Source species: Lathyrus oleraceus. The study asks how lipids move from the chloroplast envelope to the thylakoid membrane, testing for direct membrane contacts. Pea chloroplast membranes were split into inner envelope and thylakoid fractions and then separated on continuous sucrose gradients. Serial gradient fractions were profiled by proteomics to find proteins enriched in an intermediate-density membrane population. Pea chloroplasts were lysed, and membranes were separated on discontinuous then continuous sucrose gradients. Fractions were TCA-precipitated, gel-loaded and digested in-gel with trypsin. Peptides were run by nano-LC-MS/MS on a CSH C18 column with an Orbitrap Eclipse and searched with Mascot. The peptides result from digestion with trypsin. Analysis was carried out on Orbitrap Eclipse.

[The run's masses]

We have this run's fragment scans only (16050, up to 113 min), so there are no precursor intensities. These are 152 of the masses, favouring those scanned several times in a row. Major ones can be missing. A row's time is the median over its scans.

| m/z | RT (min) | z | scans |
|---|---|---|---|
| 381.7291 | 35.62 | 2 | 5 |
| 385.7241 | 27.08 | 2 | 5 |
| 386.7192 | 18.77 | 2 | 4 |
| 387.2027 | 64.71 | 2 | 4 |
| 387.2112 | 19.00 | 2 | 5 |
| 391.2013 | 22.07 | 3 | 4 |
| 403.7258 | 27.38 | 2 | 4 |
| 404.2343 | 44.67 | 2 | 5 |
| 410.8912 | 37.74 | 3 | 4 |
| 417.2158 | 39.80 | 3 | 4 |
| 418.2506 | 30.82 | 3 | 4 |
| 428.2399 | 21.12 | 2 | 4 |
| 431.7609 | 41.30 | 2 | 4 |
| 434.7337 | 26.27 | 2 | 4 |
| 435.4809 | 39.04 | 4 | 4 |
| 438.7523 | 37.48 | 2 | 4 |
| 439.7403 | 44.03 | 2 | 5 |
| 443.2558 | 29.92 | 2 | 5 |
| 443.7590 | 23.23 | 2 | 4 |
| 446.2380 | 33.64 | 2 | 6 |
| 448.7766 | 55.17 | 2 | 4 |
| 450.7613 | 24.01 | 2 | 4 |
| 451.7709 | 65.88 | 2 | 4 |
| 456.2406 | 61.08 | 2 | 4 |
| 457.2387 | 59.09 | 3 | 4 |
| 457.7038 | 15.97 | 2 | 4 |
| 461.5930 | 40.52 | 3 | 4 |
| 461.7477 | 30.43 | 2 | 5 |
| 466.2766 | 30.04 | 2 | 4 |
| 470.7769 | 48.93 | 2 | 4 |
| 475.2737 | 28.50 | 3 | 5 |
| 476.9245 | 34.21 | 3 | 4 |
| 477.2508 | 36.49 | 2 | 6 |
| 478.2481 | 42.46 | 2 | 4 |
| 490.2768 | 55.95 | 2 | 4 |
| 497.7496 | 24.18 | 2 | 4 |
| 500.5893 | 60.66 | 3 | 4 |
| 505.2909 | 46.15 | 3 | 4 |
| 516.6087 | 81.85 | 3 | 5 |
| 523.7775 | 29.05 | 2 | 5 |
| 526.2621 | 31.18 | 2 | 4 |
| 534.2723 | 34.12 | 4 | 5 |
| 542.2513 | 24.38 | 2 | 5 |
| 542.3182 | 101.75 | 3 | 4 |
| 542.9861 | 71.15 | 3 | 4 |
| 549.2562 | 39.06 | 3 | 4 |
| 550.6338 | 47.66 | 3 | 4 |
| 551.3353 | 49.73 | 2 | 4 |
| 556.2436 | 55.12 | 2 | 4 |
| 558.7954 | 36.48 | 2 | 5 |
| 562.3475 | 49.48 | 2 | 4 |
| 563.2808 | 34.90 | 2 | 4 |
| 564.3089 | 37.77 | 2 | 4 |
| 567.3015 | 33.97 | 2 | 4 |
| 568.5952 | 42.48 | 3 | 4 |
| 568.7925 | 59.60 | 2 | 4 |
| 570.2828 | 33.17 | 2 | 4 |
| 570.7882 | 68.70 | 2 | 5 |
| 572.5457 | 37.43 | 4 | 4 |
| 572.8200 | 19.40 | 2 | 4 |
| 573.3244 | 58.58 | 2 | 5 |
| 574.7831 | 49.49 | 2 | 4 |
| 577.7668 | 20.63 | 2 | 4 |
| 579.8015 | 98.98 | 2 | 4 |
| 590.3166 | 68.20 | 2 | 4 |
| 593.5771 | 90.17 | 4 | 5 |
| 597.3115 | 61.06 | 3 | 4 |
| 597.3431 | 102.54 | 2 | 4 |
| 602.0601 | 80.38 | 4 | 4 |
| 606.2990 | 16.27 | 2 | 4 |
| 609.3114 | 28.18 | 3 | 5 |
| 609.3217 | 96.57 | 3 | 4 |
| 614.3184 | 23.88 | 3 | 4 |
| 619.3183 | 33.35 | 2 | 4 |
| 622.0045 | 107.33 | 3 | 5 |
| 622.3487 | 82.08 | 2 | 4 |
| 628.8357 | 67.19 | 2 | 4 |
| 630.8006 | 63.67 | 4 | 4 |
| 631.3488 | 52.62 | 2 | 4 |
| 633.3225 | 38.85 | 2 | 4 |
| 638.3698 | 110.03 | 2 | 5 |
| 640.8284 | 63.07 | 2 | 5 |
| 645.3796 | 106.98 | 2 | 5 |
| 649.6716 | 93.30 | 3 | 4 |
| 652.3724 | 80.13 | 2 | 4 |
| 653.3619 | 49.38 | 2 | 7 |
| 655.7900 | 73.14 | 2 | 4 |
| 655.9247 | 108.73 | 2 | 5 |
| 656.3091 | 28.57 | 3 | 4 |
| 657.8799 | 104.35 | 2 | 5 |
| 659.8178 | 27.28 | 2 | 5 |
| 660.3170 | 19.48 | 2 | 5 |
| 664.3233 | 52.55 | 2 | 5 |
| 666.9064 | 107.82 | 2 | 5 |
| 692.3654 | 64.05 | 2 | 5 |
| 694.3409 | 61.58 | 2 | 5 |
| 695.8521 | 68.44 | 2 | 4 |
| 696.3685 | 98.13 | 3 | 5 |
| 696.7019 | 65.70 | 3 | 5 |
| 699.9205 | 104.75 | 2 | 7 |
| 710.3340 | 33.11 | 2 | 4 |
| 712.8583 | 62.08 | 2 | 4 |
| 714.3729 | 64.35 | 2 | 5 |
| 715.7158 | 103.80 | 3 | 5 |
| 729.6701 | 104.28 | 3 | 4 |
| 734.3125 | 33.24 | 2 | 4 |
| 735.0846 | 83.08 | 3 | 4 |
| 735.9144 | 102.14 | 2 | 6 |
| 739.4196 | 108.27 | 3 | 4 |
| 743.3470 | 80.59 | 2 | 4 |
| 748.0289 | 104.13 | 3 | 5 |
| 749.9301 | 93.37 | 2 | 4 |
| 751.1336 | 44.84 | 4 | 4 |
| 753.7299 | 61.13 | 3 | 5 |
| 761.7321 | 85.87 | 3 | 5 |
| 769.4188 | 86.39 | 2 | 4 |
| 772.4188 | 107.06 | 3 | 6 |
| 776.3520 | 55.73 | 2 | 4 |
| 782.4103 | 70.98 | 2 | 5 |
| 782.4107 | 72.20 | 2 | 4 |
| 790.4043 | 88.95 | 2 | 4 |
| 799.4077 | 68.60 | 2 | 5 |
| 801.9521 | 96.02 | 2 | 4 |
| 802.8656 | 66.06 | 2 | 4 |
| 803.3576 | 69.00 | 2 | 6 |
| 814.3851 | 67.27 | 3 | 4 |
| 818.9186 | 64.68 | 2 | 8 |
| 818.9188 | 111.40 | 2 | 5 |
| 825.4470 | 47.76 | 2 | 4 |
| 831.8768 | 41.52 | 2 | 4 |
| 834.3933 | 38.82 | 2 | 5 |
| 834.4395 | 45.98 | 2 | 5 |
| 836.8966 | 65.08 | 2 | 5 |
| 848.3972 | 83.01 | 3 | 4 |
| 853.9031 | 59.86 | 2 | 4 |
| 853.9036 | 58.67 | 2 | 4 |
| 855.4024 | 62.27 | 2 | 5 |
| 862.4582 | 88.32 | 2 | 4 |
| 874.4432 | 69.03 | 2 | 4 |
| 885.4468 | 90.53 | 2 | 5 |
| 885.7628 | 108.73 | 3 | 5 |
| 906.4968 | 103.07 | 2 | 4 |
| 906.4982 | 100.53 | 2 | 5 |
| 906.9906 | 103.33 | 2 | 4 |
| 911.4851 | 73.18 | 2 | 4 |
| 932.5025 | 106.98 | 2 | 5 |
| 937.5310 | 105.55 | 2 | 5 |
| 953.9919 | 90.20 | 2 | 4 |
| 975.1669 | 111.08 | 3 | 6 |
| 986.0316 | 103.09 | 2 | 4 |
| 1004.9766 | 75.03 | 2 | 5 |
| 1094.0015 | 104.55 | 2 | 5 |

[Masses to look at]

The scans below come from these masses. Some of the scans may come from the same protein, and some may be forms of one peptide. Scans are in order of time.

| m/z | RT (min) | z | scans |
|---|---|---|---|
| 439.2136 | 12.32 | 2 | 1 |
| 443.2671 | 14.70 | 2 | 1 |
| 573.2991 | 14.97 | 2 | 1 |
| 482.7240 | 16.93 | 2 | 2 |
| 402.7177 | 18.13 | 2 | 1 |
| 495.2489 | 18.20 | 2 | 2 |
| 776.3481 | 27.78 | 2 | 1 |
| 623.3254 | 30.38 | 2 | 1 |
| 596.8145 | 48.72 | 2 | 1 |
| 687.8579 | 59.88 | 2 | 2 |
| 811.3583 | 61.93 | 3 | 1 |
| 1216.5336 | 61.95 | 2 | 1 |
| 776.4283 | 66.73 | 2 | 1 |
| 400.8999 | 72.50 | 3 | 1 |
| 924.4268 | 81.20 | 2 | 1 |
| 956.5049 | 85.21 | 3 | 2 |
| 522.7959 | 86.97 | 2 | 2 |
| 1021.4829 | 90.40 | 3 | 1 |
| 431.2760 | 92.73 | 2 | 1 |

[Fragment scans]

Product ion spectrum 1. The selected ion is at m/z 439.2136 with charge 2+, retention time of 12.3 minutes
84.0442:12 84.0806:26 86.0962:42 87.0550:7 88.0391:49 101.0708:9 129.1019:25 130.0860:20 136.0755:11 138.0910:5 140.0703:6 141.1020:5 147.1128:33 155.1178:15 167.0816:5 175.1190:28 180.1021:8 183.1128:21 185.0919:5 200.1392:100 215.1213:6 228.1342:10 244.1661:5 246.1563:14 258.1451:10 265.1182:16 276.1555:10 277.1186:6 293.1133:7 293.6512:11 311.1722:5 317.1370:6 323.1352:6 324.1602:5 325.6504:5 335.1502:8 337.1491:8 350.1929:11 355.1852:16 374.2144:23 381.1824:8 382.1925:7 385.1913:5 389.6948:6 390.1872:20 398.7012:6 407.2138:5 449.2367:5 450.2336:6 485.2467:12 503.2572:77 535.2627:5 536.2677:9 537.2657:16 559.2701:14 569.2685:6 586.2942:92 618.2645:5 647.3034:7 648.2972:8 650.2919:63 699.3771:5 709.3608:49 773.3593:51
Candidates: {"NLM(+15.99)EQAR": "almost certain"}
Protein: CREG-like beta-barrel domain-containing protein (KIW84_076906, A0A9D4VZI7)
Peak identities: y1+ 175.1190, y2+ 246.1563, y3+ 374.2144, y4+ 503.2572, y5+ 650.2919, y5++ 325.6504, y6++ 382.1925, b2+ 228.1342, y4-H2O+ 485.2467, y5-CH4SO+ 586.2942, y5-CH4SO++ 293.6512, y5-NH3++ 317.1370, y6-CH4SO+ 699.3771, y6-CH4SO++ 350.1929, b3-CH4SO+ 311.1722, a1+ 87.0550, a2+ 200.1392, prec-CH4SO++ 407.2138, imm E-H2O 84.0442, imm L/I 86.0962, imm Q 101.0708

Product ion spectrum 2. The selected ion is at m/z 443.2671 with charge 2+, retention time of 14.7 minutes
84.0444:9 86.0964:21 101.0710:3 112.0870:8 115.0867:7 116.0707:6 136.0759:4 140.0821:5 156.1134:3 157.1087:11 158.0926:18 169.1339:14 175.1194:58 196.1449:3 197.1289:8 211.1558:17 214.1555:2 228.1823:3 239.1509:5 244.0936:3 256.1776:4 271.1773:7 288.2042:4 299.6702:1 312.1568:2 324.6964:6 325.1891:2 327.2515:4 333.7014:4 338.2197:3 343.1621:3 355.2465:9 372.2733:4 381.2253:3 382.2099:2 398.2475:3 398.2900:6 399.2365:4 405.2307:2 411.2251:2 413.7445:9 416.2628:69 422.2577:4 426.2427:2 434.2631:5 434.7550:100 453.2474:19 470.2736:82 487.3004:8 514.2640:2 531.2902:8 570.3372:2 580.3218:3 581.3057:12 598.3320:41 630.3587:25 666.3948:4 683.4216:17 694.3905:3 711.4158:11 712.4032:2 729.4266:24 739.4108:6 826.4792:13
Candidates: {"RVVDQIR": "almost certain"}
Protein: Large ribosomal subunit protein uL22c (rpl22, P23408)
Peak identities: y1+ 175.1194, y2+ 288.2042, y3+ 416.2628, y4+ 531.2902, y5+ 630.3587, y6+ 729.4266, b2+ 256.1776, b3+ 355.2465, b4+ 470.2736, b5+ 598.3320, b5++ 299.6702, b6+ 711.4158, y1-H2O+ 157.1087, y1-NH3+ 158.0926, y2-NH3+ 271.1773, y3-NH3+ 399.2365, y4-NH3+ 514.2640, y6-NH3+ 712.4032, b2-NH3+ 239.1509, b3-NH3+ 338.2197, b4-NH3+ 453.2474, b5-H2O+ 580.3218, b5-NH3+ 581.3057, b6-NH3+ 694.3905, a2+ 228.1823, a3+ 327.2515, a5+ 570.3372, a6+ 683.4216, prec-H2O++ 434.2631, prec-NH3++ 434.7550, DQ internal 244.0936, VDQ internal 343.1621, imm Q-NH3 84.0444, imm L/I 86.0964, imm Q 101.0710, imm R-NH3 112.0870

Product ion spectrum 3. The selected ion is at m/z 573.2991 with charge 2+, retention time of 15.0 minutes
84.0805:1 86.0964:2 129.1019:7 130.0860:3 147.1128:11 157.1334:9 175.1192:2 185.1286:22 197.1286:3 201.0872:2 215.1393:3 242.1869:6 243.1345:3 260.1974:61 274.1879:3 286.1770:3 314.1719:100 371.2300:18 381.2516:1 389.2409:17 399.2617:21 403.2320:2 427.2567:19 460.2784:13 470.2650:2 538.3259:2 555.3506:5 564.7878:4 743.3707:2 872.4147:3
Candidates: no peptide assigned

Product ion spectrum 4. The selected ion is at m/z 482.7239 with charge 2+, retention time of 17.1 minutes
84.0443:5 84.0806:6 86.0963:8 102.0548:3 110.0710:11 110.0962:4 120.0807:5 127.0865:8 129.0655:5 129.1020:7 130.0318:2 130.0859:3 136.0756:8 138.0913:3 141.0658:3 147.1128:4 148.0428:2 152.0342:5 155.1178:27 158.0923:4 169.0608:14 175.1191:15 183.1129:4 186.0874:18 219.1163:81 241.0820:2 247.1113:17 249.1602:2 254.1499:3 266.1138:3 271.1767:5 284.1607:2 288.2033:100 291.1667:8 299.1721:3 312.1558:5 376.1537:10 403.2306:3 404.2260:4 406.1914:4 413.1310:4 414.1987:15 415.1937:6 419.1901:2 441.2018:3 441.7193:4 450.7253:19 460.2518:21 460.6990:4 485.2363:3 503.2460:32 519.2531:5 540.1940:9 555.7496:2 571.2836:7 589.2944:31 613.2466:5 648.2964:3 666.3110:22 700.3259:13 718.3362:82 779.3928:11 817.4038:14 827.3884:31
Candidates: {"M(+15.99)VEEGDLR": "almost certain"}
Protein: Geranylgeranyl diphosphate reductase, chloroplastic (KIW84_041657, A0A9D4XD85)
Peak identities: y1+ 175.1191, y2+ 288.2033, y3+ 403.2306, y4+ 460.2518, y5+ 589.2944, y6+ 718.3362, y7+ 817.4038, b2+ 247.1113, b3+ 376.1537, y1-NH3+ 158.0923, y2-NH3+ 271.1767, y5-H2O+ 571.2836, y6-H2O+ 700.3259, b2-CH4SO+ 183.1129, b3-CH4SO+ 312.1558, b4-CH4SO+ 441.2018, b6-CH4SO+ 613.2466, a2+ 219.1163, prec-CH4SO++ 450.7253, imm E-H2O 84.0443, imm L/I 86.0963, imm E 102.0548

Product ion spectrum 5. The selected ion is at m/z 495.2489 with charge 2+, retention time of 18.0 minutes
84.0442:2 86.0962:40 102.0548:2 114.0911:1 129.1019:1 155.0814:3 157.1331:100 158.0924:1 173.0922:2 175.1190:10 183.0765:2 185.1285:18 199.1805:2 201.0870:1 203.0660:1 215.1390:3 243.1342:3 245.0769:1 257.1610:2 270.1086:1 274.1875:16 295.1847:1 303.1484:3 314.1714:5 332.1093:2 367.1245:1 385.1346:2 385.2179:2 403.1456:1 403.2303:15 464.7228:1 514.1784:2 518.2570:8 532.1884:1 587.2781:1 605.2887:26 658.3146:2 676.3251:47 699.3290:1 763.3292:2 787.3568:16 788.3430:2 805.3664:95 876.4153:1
Candidates: {"AIEASDEVR": "almost certain"}
Protein: 60S ribosomal protein L19 (KIW84_025144, A0A9D4YIQ2)
Peak identities: y1+ 175.1190, y2+ 274.1875, y3+ 403.2303, y4+ 518.2570, y5+ 605.2887, y5++ 303.1484, y6+ 676.3251, y7+ 805.3664, b2+ 185.1285, b3+ 314.1714, y1-NH3+ 158.0924, y2-NH3+ 257.1610, y3-H2O+ 385.2179, y6-H2O+ 658.3146, y7-H2O+ 787.3568, y7-NH3+ 788.3430, a2+ 157.1331, EA-CO internal 173.0922, EA-H2O internal 183.0765, EA internal 201.0870, SD internal 203.0660, IE-CO internal 215.1390, IE internal 243.1342, DE internal 245.0769, SDE internal 332.1093, EASD internal 403.1456, imm E-H2O 84.0442, imm L/I 86.0962, imm E 102.0548

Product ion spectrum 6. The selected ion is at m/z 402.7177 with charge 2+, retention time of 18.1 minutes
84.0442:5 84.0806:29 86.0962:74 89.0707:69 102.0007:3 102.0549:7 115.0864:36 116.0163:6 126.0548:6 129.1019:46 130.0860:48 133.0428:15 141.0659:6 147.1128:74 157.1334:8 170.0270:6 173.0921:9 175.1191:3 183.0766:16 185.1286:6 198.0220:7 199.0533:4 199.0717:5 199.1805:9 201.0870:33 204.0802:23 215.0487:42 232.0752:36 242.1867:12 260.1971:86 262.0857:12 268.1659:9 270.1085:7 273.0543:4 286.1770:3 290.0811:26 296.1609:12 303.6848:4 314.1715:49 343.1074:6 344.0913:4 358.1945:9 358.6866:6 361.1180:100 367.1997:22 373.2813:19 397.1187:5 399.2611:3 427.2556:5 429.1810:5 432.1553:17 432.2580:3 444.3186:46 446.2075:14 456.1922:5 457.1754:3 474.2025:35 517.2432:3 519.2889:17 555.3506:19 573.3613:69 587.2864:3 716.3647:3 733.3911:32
Candidates: {"AC(+57.02)EAIIK": "almost certain"}
Protein: Large ribosomal subunit protein uL22c (rpl22, P23408)
Peak identities: y1+ 147.1128, y2+ 260.1971, y3+ 373.2813, y4+ 444.3186, y5+ 573.3613, y6+ 733.3911, y6++ 367.1997, b2+ 232.0752, b3+ 361.1180, b4+ 432.1553, y1-H2O+ 129.1019, y1-NH3+ 130.0860, y2-H2O+ 242.1867, y5-H2O+ 555.3506, y6-NH3+ 716.3647, y6-H2O++ 358.1945, y6-NH3++ 358.6866, b3-H2O+ 343.1074, a2+ 204.0802, AI-CO internal 157.1334, EA-CO internal 173.0921, EA-H2O internal 183.0766, AI internal 185.1286, EA internal 201.0870, C(+57.02)E-CO internal 262.0857, C(+57.02)E internal 290.0811, EAI-H2O internal 296.1609, EAI internal 314.1715, EAII internal 427.2556, C(+57.02)EAI internal 474.2025, imm E-H2O 84.0442, imm K-NH3 84.0806, imm L/I 86.0962, imm E 102.0549, imm C(cam) 133.0428

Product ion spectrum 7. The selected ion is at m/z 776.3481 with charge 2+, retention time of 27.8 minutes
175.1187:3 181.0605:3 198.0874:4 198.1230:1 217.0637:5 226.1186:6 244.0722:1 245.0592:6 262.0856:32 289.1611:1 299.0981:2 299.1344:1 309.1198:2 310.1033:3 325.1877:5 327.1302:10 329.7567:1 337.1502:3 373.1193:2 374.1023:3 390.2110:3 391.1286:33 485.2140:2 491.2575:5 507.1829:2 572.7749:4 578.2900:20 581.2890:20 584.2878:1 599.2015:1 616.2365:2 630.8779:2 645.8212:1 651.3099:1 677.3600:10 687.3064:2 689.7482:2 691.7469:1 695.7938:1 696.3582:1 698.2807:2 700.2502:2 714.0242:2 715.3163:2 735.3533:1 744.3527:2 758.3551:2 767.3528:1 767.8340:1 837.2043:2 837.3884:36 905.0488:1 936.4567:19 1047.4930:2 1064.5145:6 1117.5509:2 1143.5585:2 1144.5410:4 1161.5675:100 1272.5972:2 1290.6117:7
Candidates: {"M(+15.99)NEPQVC(+57.02)VSTTNR": "almost certain"}
Protein: 3-isopropylmalate dehydratase large subunit (KIW84_063459, A0A9D4W7R0)
Peak identities: y1+ 175.1187, y2+ 289.1611, y3+ 390.2110, y4+ 491.2575, y5+ 578.2900, y6+ 677.3600, y7+ 837.3884, y8+ 936.4567, y9+ 1064.5145, y10+ 1161.5675, y10++ 581.2890, y11+ 1290.6117, b2+ 262.0856, b3+ 391.1286, b5+ 616.2365, y9-NH3+ 1047.4930, y10-H2O+ 1143.5585, y10-NH3+ 1144.5410, y10-NH3++ 572.7749, y11-H2O+ 1272.5972, b2-CH4SO+ 198.0874, b2-H2O+ 244.0722, b2-NH3+ 245.0592, b3-CH4SO+ 327.1302, b3-H2O+ 373.1193, b3-NH3+ 374.1023, b6-CH4SO+ 651.3099, b6-NH3+ 698.2807, prec-CH4SO++ 744.3527, prec-NH3++ 767.8340, PQ-CO internal 198.1230, PQ internal 226.1186, PQV internal 325.1877, PQVC(+57.02)V internal 584.2878

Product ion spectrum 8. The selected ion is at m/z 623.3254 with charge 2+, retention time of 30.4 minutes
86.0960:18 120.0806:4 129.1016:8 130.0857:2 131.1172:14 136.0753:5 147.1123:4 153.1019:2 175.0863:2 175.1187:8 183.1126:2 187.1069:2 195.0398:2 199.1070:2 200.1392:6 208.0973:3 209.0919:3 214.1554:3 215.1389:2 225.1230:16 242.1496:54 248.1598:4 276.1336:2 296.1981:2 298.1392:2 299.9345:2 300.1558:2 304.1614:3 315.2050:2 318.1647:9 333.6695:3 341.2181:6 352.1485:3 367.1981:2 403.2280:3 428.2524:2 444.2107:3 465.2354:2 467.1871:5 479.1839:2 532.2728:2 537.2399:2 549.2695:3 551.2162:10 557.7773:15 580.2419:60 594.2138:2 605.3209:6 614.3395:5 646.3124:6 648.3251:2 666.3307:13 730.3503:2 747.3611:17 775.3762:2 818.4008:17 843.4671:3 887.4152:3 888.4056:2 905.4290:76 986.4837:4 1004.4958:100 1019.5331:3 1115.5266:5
Candidates: {"IQVSATNEVER": "almost certain"}
Protein: Inositol-1-monophosphatase (KIW84_010617, A0A9D4YMN8)
Peak identities: y1+ 175.1187, y2+ 304.1614, y3+ 403.2280, y4+ 532.2728, y5+ 646.3124, y6+ 747.3611, y7+ 818.4008, y8+ 905.4290, y9+ 1004.4958, b2+ 242.1496, b3+ 341.2181, b4+ 428.2524, y8-H2O+ 887.4152, y8-NH3+ 888.4056, y8-H2O++ 444.2107, y9-H2O+ 986.4837, y10-NH3+ 1115.5266, y10-H2O++ 557.7773, b2-NH3+ 225.1230, a2+ 214.1554, VS internal 187.1069, imm L/I 86.0960

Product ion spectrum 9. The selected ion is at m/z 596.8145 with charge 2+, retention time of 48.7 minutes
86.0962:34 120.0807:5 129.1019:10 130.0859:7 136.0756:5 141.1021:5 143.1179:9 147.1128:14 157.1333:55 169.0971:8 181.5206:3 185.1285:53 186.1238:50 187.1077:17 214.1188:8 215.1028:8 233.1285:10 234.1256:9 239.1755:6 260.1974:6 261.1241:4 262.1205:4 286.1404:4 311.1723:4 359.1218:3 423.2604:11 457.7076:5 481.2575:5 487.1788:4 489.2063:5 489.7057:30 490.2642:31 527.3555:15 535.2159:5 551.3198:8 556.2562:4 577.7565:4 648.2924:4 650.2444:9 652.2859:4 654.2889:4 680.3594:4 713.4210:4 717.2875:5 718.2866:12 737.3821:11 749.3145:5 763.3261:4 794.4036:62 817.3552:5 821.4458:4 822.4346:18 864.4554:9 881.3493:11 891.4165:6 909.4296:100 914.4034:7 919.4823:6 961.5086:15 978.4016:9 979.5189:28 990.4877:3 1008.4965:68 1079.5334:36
Candidates: {"IAVDGGEQYLK": "almost certain"}
Protein: CREG-like beta-barrel domain-containing protein (KIW84_076906, A0A9D4VZI7)
Peak identities: y1+ 147.1128, y2+ 260.1974, y3+ 423.2604, y4+ 551.3198, y5+ 680.3594, y6+ 737.3821, y7+ 794.4036, y8+ 909.4296, y9+ 1008.4965, y10+ 1079.5334, b2+ 185.1285, y1-H2O+ 129.1019, y1-NH3+ 130.0859, y8-H2O+ 891.4165, y9-H2O+ 990.4877, a2+ 157.1333, VD-CO internal 187.1077, VD internal 215.1028, AVD internal 286.1404, DGGE internal 359.1218, imm L/I 86.0962, imm Y 136.0756

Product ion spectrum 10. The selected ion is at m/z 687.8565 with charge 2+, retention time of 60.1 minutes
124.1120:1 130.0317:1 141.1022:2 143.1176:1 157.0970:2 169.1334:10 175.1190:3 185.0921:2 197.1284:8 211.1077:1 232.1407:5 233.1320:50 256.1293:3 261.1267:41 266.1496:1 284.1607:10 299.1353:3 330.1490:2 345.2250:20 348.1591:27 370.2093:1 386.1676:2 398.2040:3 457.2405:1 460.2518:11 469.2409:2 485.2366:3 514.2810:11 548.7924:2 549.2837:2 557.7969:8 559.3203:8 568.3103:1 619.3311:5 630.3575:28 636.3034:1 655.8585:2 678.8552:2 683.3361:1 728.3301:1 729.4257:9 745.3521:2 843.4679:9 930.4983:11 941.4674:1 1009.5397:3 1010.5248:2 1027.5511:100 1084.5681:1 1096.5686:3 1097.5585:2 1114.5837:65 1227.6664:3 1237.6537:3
Candidates: {"M(+15.99)ISPSNVAVDIGR": "almost certain"}
Protein: Geranylgeranyl diphosphate reductase, chloroplastic (KIW84_041657, A0A9D4XD85)
Peak identities: y1+ 175.1190, y2+ 232.1407, y3+ 345.2250, y4+ 460.2518, y5+ 559.3203, y6+ 630.3575, y7+ 729.4257, y8+ 843.4679, y9+ 930.4983, y10+ 1027.5511, y10++ 514.2810, y11+ 1114.5837, y11++ 557.7969, y12+ 1227.6664, b2+ 261.1267, b3+ 348.1591, b7+ 745.3521, y9-NH3++ 457.2405, y10-H2O+ 1009.5397, y10-NH3+ 1010.5248, y11-H2O+ 1096.5686, y11-NH3+ 1097.5585, y11-H2O++ 548.7924, y11-NH3++ 549.2837, b2-CH4SO+ 197.1284, b3-CH4SO+ 284.1607, b3-H2O+ 330.1490, b7-NH3+ 728.3301, a2+ 233.1320, prec-CH4SO++ 655.8585, prec-H2O++ 678.8552, SP-CO internal 157.0970, SP internal 185.0921, PSN internal 299.1353, SPSN internal 386.1676, PSNV internal 398.2040, PSNVA internal 469.2409, PSNVAV internal 568.3103

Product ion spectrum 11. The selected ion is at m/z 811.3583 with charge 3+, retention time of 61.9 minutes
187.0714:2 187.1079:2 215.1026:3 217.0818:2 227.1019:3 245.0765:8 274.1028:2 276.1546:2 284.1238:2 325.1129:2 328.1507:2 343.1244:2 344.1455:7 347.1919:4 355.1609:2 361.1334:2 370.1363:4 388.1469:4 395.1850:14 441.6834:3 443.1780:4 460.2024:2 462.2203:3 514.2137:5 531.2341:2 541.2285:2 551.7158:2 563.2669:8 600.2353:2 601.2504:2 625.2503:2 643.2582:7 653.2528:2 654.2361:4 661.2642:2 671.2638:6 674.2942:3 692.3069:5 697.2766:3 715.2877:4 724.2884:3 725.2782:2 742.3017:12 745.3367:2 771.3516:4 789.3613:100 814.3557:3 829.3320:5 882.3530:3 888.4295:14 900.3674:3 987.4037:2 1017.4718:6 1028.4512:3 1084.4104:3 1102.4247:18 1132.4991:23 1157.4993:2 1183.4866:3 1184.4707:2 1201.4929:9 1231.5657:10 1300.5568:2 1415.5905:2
Candidates: {"ADSNPDAASASDVVDEVPETDAEK": "almost certain"}
Protein: 60S ribosomal protein L19 (KIW84_025144, A0A9D4YIQ2)
Peak identities: y2+ 276.1546, y3+ 347.1919, y4+ 462.2203, y5+ 563.2669, y6+ 692.3069, y7+ 789.3613, y7++ 395.1850, y8+ 888.4295, y9+ 1017.4718, y10+ 1132.4991, y11+ 1231.5657, b2+ 187.0714, b3+ 274.1028, b4+ 388.1469, b7+ 671.2638, b8+ 742.3017, b9+ 829.3320, b10+ 900.3674, b11+ 987.4037, b12+ 1102.4247, b13+ 1201.4929, b14+ 1300.5568, b15+ 1415.5905, y6-H2O+ 674.2942, y7-H2O+ 771.3516, b4-H2O+ 370.1363, b7-H2O+ 653.2528, b7-NH3+ 654.2361, b8-H2O+ 724.2884, b8-NH3+ 725.2782, b10-H2O+ 882.3530, b12-H2O+ 1084.4104, b13-H2O+ 1183.4866, b13-NH3+ 1184.4707, DV-CO internal 187.1079, DV internal 215.1026, TD internal 217.0818, PE internal 227.1019, DE internal 245.0765, PDA internal 284.1238, PET internal 328.1507, VDE internal 344.1455, PDAA internal 355.1609, SASD internal 361.1334, PETD internal 443.1780, PETDA internal 514.2137, PETDAE internal 643.2582

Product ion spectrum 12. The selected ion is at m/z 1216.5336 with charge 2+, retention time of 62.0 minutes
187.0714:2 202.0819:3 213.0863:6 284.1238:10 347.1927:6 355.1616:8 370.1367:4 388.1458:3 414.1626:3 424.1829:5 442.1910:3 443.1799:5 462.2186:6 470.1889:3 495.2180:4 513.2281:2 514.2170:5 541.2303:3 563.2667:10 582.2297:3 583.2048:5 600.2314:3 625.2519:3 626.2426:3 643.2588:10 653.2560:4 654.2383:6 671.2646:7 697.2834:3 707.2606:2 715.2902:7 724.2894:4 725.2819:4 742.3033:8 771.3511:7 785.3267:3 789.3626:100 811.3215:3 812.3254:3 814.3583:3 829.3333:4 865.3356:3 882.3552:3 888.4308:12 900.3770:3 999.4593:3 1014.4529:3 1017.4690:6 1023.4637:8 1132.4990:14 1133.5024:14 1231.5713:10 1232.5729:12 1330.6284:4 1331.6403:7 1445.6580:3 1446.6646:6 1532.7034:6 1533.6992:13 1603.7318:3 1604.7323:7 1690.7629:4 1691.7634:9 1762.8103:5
Same neutral mass as scan 11, at another charge and at about the same time. The peaks in common include scan 11's y3+, y4+, y5+, y7+, y8+, y9+, y10+ and y11+.
Candidates: {"ADSNPDAASASDVVDEVPETDAEK": "almost certain"}
Protein: 60S ribosomal protein L19 (KIW84_025144, A0A9D4YIQ2)
Peak identities: y3+ 347.1927, y4+ 462.2186, y5+ 563.2667, y7+ 789.3626, y8+ 888.4308, y9+ 1017.4690, y10+ 1132.4990, y11+ 1231.5713, y12+ 1330.6284, y13+ 1445.6580, y14+ 1532.7034, y15+ 1603.7318, y16+ 1690.7629, b2+ 187.0714, b4+ 388.1458, b6+ 600.2314, b7+ 671.2646, b8+ 742.3033, b9+ 829.3333, b10+ 900.3770, y7-H2O+ 771.3511, y9-H2O+ 999.4593, y20-NH3++ 1014.4529, b4-H2O+ 370.1367, b6-NH3+ 583.2048, b7-H2O+ 653.2560, b7-NH3+ 654.2383, b8-H2O+ 724.2894, b8-NH3+ 725.2819, b9-H2O+ 811.3215, b10-H2O+ 882.3552, SN internal 202.0819, PD internal 213.0863, PDA internal 284.1238, PDAA internal 355.1616, DSNP internal 414.1626, PDAAS internal 442.1910, PETD internal 443.1799, PDAASA internal 513.2281, PETDA internal 514.2170, PETDAE internal 643.2588, y10+ isotope 1133.5024, y11+ isotope 1232.5729

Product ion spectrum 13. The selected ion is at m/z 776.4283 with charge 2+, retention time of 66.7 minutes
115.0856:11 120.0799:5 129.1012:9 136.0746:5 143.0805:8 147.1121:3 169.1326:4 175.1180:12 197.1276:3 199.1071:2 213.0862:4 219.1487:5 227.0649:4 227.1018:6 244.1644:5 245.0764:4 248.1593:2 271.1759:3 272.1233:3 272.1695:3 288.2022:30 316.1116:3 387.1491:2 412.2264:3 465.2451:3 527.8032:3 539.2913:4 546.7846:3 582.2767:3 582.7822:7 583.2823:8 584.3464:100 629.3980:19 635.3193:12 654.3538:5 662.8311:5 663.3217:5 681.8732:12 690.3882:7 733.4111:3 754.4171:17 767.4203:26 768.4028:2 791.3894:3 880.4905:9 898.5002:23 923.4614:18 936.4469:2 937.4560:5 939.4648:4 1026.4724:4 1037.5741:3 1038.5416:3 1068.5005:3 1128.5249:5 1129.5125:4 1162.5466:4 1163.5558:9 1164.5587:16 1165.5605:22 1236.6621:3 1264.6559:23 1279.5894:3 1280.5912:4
Candidates: {"ATPDIRPGDIVEIR": "almost certain"}
Protein: 60S ribosomal protein L19 (KIW84_025144, A0A9D4YIQ2)
Peak identities: y1+ 175.1180, y2+ 288.2022, y5+ 629.3980, y8+ 898.5002, y9++ 527.8032, y10++ 584.3464, y12++ 690.3882, b6+ 654.3538, b9+ 923.4614, b12+ 1264.6559, y2-NH3+ 271.1759, y8-H2O+ 880.4905, y9-NH3+ 1037.5741, y12-NH3++ 681.8732, b7-H2O+ 733.4111, a12+ 1236.6621, prec-H2O++ 767.4203, TP internal 199.1071, PD internal 213.0862

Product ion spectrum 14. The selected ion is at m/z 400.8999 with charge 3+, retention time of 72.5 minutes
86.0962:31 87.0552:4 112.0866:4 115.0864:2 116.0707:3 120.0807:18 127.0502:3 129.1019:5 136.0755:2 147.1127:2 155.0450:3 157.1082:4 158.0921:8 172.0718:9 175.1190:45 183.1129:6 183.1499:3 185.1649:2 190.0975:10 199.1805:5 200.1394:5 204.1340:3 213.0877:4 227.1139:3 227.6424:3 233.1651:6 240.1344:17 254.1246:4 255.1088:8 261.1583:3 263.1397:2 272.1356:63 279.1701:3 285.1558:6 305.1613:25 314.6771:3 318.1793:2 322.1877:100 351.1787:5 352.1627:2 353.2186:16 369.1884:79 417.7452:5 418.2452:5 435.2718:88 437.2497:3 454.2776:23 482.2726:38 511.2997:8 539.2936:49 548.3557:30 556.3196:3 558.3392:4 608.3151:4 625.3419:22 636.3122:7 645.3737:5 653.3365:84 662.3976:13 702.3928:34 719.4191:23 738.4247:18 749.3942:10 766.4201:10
Candidates: {"RDPLGNLIFR": "almost certain"}
Protein: HNH nuclease domain-containing protein (KIW84_041654, A0A9D5ALM9)
Peak identities: y1+ 175.1190, y2+ 322.1877, y3+ 435.2718, y4+ 548.3557, y5+ 662.3976, y6+ 719.4191, b2+ 272.1356, b3+ 369.1884, b4+ 482.2726, b5+ 539.2936, b6+ 653.3365, b7+ 766.4201, y1-H2O+ 157.1082, y1-NH3+ 158.0921, y2-NH3+ 305.1613, y3-NH3+ 418.2452, y5-NH3+ 645.3737, y6-NH3+ 702.3928, b2-H2O+ 254.1246, b2-NH3+ 255.1088, b3-H2O+ 351.1787, b3-NH3+ 352.1627, b6-NH3+ 636.3122, b7-NH3+ 749.3942, a4+ 454.2776, a5+ 511.2997, a6+ 625.3419, a7+ 738.4247, GN internal 172.0718, DP internal 213.0877, IF-CO internal 233.1651, IF internal 261.1583, LGN internal 285.1558, imm L/I 86.0962, imm N 87.0552, imm R-NH3 112.0866, imm F 120.0807

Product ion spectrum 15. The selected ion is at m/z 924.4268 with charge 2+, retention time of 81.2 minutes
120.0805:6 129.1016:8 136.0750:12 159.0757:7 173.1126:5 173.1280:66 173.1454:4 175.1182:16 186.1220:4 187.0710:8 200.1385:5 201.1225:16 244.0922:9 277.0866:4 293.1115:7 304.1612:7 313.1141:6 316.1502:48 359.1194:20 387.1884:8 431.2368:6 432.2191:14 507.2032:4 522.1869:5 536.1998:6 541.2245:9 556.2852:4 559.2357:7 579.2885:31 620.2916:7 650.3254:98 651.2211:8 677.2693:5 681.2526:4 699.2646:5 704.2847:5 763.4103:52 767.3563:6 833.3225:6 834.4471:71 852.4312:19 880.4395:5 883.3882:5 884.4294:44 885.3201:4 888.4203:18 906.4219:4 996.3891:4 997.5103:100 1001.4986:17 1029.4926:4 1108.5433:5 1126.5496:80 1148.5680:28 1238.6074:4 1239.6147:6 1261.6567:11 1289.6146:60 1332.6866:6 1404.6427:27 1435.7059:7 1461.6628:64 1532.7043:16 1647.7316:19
Candidates: {"SIDAGDYEYAIAFQER": "almost certain"}
Protein: Geranylgeranyl diphosphate reductase, chloroplastic (KIW84_041657, A0A9D4XD85)
Peak identities: y1+ 175.1182, y2+ 304.1612, y3+ 432.2191, y4+ 579.2885, y5+ 650.3254, y6+ 763.4103, y7+ 834.4471, y8+ 997.5103, y9+ 1126.5496, y10+ 1289.6146, y11+ 1404.6427, y12+ 1461.6628, y13+ 1532.7043, y14+ 1647.7316, b2+ 201.1225, b3+ 316.1502, b4+ 387.1884, b6+ 559.2357, y9-H2O+ 1108.5433, b6-H2O+ 541.2245, b7-H2O+ 704.2847, b9-H2O+ 996.3891, a2+ 173.1280, DA-CO internal 159.0757, DA internal 187.0710, DAG internal 244.0922, YE internal 293.1115, DAGD internal 359.1194, imm F 120.0805, imm Y 136.0750

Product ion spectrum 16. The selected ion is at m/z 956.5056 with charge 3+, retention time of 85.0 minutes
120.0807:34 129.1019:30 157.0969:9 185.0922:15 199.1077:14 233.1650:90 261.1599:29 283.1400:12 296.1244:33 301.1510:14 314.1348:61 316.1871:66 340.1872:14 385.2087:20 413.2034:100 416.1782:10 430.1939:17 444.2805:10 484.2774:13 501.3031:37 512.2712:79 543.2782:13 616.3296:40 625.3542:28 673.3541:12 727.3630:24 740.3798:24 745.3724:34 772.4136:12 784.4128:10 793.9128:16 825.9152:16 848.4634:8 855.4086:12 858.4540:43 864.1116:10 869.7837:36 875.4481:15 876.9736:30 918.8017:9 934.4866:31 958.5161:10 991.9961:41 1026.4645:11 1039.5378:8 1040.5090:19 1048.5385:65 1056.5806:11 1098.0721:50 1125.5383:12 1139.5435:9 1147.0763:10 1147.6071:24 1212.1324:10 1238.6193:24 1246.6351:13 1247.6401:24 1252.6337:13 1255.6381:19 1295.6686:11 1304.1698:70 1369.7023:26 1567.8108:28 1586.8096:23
Candidates: unidentified

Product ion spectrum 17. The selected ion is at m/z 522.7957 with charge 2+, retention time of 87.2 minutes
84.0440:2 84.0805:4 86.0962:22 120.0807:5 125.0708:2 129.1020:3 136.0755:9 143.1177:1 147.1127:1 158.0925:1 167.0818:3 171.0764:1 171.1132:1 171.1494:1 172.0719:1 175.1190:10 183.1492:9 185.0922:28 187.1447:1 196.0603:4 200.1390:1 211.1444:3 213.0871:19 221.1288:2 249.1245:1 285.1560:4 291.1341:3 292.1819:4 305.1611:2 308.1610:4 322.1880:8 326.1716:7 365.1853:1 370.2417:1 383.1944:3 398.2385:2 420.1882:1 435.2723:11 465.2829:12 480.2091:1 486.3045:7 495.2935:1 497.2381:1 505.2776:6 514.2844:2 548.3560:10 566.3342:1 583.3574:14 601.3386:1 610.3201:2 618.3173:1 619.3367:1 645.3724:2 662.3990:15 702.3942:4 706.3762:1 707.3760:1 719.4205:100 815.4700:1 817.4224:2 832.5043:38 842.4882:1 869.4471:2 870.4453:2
Relative to scan 14, the neutral mass is about 156.10 Da lighter. Shared peaks include scan 14's y1+, y2+, y3+, y4+, y5+ and y6+. Moved by the same mass: that scan's b3+ to 213.0871 (b2+ here), b4+ to 326.1716 (b3+ here), b5+ to 383.1944 (b4+ here), b6+ to 497.2381 (b5+ here), b7+ to 610.3201 (b6+ here).
Candidates: {"DPLGNLIFR": "almost certain"}
Protein: HNH nuclease domain-containing protein (KIW84_041654, A0A9D5ALM9)
Peak identities: y1+ 175.1190, y2+ 322.1880, y3+ 435.2723, y4+ 548.3560, y5+ 662.3990, y6+ 719.4205, y7+ 832.5043, y8++ 465.2829, b2+ 213.0871, b3+ 326.1716, b4+ 383.1944, b5+ 497.2381, b6+ 610.3201, y1-NH3+ 158.0925, y2-NH3+ 305.1611, y5-NH3+ 645.3724, y6-NH3+ 702.3942, b3-H2O+ 308.1610, b4-H2O+ 365.1853, b5-NH3+ 480.2091, b7-NH3+ 706.3762, a2+ 185.0922, prec-NH3++ 514.2844, LG-CO internal 143.1177, LG internal 171.1132, GN internal 172.0719, PL-CO internal 183.1492, PL internal 211.1444, LGN internal 285.1560, LGNL internal 398.2385, PLGNL internal 495.2935, imm L/I 86.0962, imm F 120.0807

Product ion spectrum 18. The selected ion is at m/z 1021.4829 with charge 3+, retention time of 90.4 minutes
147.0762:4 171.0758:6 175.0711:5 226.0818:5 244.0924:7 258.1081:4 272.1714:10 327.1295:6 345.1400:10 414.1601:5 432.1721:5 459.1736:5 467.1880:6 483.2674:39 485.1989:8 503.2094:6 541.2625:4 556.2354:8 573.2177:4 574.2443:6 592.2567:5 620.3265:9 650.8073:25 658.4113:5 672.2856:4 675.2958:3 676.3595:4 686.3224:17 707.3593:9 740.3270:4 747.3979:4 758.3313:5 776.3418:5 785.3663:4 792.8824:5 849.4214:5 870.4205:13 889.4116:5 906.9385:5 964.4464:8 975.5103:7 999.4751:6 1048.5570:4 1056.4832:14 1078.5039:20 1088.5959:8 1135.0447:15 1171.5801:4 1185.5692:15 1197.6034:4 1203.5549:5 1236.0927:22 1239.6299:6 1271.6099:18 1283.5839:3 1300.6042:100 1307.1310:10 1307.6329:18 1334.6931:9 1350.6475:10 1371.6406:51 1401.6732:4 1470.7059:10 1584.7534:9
Candidates: {"SSSTSAATTLLDDDLNVAPFGEYSHPNPR": "almost certain"}
Protein: HNH nuclease domain-containing protein (KIW84_041654, A0A9D5ALM9)
Peak identities: y2+ 272.1714, y4+ 483.2674, y5+ 620.3265, y6+ 707.3593, y7+ 870.4205, y9+ 1056.4832, y10+ 1203.5549, y11+ 1300.6042, y11++ 650.8073, y12+ 1371.6406, y12++ 686.3224, y13+ 1470.7059, y14+ 1584.7534, y14++ 792.8824, y15++ 849.4214, y16++ 906.9385, y17++ 964.4464, y19++ 1078.5039, y20++ 1135.0447, y21++ 1185.5692, y22++ 1236.0927, y23++ 1271.6099, y24++ 1307.1310, y25++ 1350.6475, b2+ 175.0711, b7+ 592.2567, y11-NH3+ 1283.5839, b3-H2O+ 244.0924, b4-H2O+ 345.1400, b5-H2O+ 432.1721, b6-H2O+ 503.2094, b7-H2O+ 574.2443, b8-H2O+ 675.2958, b9-H2O+ 776.3418, a2+ 147.0762, LDDD internal 459.1736, y24++ isotope 1307.6329

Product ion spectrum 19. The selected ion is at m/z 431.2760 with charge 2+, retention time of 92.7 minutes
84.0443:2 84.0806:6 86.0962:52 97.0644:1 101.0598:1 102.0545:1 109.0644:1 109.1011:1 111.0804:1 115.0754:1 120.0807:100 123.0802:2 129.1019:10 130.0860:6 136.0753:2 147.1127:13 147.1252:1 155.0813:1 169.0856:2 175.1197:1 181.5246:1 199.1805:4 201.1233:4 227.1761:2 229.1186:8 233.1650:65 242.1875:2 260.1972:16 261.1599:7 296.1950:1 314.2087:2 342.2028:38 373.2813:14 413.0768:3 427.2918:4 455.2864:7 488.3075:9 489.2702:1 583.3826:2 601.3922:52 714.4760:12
Candidates: {"FILDLLK": "about even", "FILDLIK": "about even"}
Protein: 3'-5' exonuclease domain-containing protein (KIW84_064113, A0A9D4WD39)
Peak identities for the first candidate: y1+ 147.1127, y2+ 260.1972, y3+ 373.2813, y4+ 488.3075, y5+ 601.3922, y6+ 714.4760, b2+ 261.1599, b4+ 489.2702, y1-H2O+ 129.1019, y1-NH3+ 130.0860, y2-H2O+ 242.1875, y5-H2O+ 583.3826, a2+ 233.1650, IL-CO internal 199.1805, LD-CO internal 201.1233, IL internal 227.1761, LD internal 229.1186, ILD internal 342.2028, ILDL internal 455.2864, imm K-NH3 84.0806, imm L/I 86.0962, imm F 120.0807

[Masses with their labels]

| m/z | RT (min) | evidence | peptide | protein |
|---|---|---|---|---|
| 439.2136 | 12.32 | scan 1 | NLM(+15.99)EQAR | CREG-like beta-barrel domain-containing protein (A0A9D4VZI7) |
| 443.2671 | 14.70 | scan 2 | RVVDQIR | rpl22 |
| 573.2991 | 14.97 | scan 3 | unknown | - |
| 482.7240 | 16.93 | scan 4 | M(+15.99)VEEGDLR | Geranylgeranyl diphosphate reductase, chloroplastic (A0A9D4XD85) |
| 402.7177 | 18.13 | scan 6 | AC(+57.02)EAIIK | rpl22 |
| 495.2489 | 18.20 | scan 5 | AIEASDEVR | 60S ribosomal protein L19 (A0A9D4YIQ2) |
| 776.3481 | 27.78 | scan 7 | M(+15.99)NEPQVC(+57.02)VSTTNR | 3-isopropylmalate dehydratase large subunit (A0A9D4W7R0) |
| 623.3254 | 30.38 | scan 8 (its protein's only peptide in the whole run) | IQVSATNEVER | Inositol-1-monophosphatase (A0A9D4YMN8) (rests on one peptide) |
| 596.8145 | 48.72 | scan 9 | IAVDGGEQYLK | CREG-like beta-barrel domain-containing protein (A0A9D4VZI7) |
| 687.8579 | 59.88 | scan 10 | M(+15.99)ISPSNVAVDIGR | Geranylgeranyl diphosphate reductase, chloroplastic (A0A9D4XD85) |
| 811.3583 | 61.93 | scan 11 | ADSNPDAASASDVVDEVPETDAEK | 60S ribosomal protein L19 (A0A9D4YIQ2) |
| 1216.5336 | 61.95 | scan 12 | ADSNPDAASASDVVDEVPETDAEK | 60S ribosomal protein L19 (A0A9D4YIQ2) |
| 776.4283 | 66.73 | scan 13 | ATPDIRPGDIVEIR | 60S ribosomal protein L19 (A0A9D4YIQ2) |
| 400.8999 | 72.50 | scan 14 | RDPLGNLIFR | HNH nuclease domain-containing protein (A0A9D5ALM9) |
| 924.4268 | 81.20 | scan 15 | SIDAGDYEYAIAFQER | Geranylgeranyl diphosphate reductase, chloroplastic (A0A9D4XD85) |
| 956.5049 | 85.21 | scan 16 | unknown | - |
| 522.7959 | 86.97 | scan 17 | DPLGNLIFR | HNH nuclease domain-containing protein (A0A9D5ALM9) |
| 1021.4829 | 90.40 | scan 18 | SSSTSAATTLLDDDLNVAPFGEYSHPNPR | HNH nuclease domain-containing protein (A0A9D5ALM9) |
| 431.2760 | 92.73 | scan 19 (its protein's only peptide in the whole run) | FILDLLK (I or L uncertain) | 3'-5' exonuclease domain-containing protein (A0A9D4WD39) (rests on one peptide) |

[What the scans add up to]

- Scans 1 and 9: 2 peptides of CREG-like beta-barrel domain-containing protein (KIW84_076906, A0A9D4VZI7). These scans cover residues 159-165 and 308-318 of its 398 residues.
- Scans 2 and 6: 2 peptides of Large ribosomal subunit protein uL22c (rpl22, P23408). These scans cover residues 102-108 and 126-132 of its 204 residues.
- Scans 4, 10 and 15: 3 peptides of Geranylgeranyl diphosphate reductase, chloroplastic (KIW84_041657, A0A9D4XD85). These scans cover residues 117-129, 216-231 and 365-372 of its 462 residues.
- Scans 5, 11, 12 and 13: 3 peptides of 60S ribosomal protein L19 (KIW84_025144, A0A9D4YIQ2). These scans cover residues 62-85 and 117-139 of its 220 residues.
- Scans 14, 17 and 18: 3 peptides of HNH nuclease domain-containing protein (KIW84_041654, A0A9D5ALM9). These scans cover residues 46-74 and 101-110 of its 199 residues.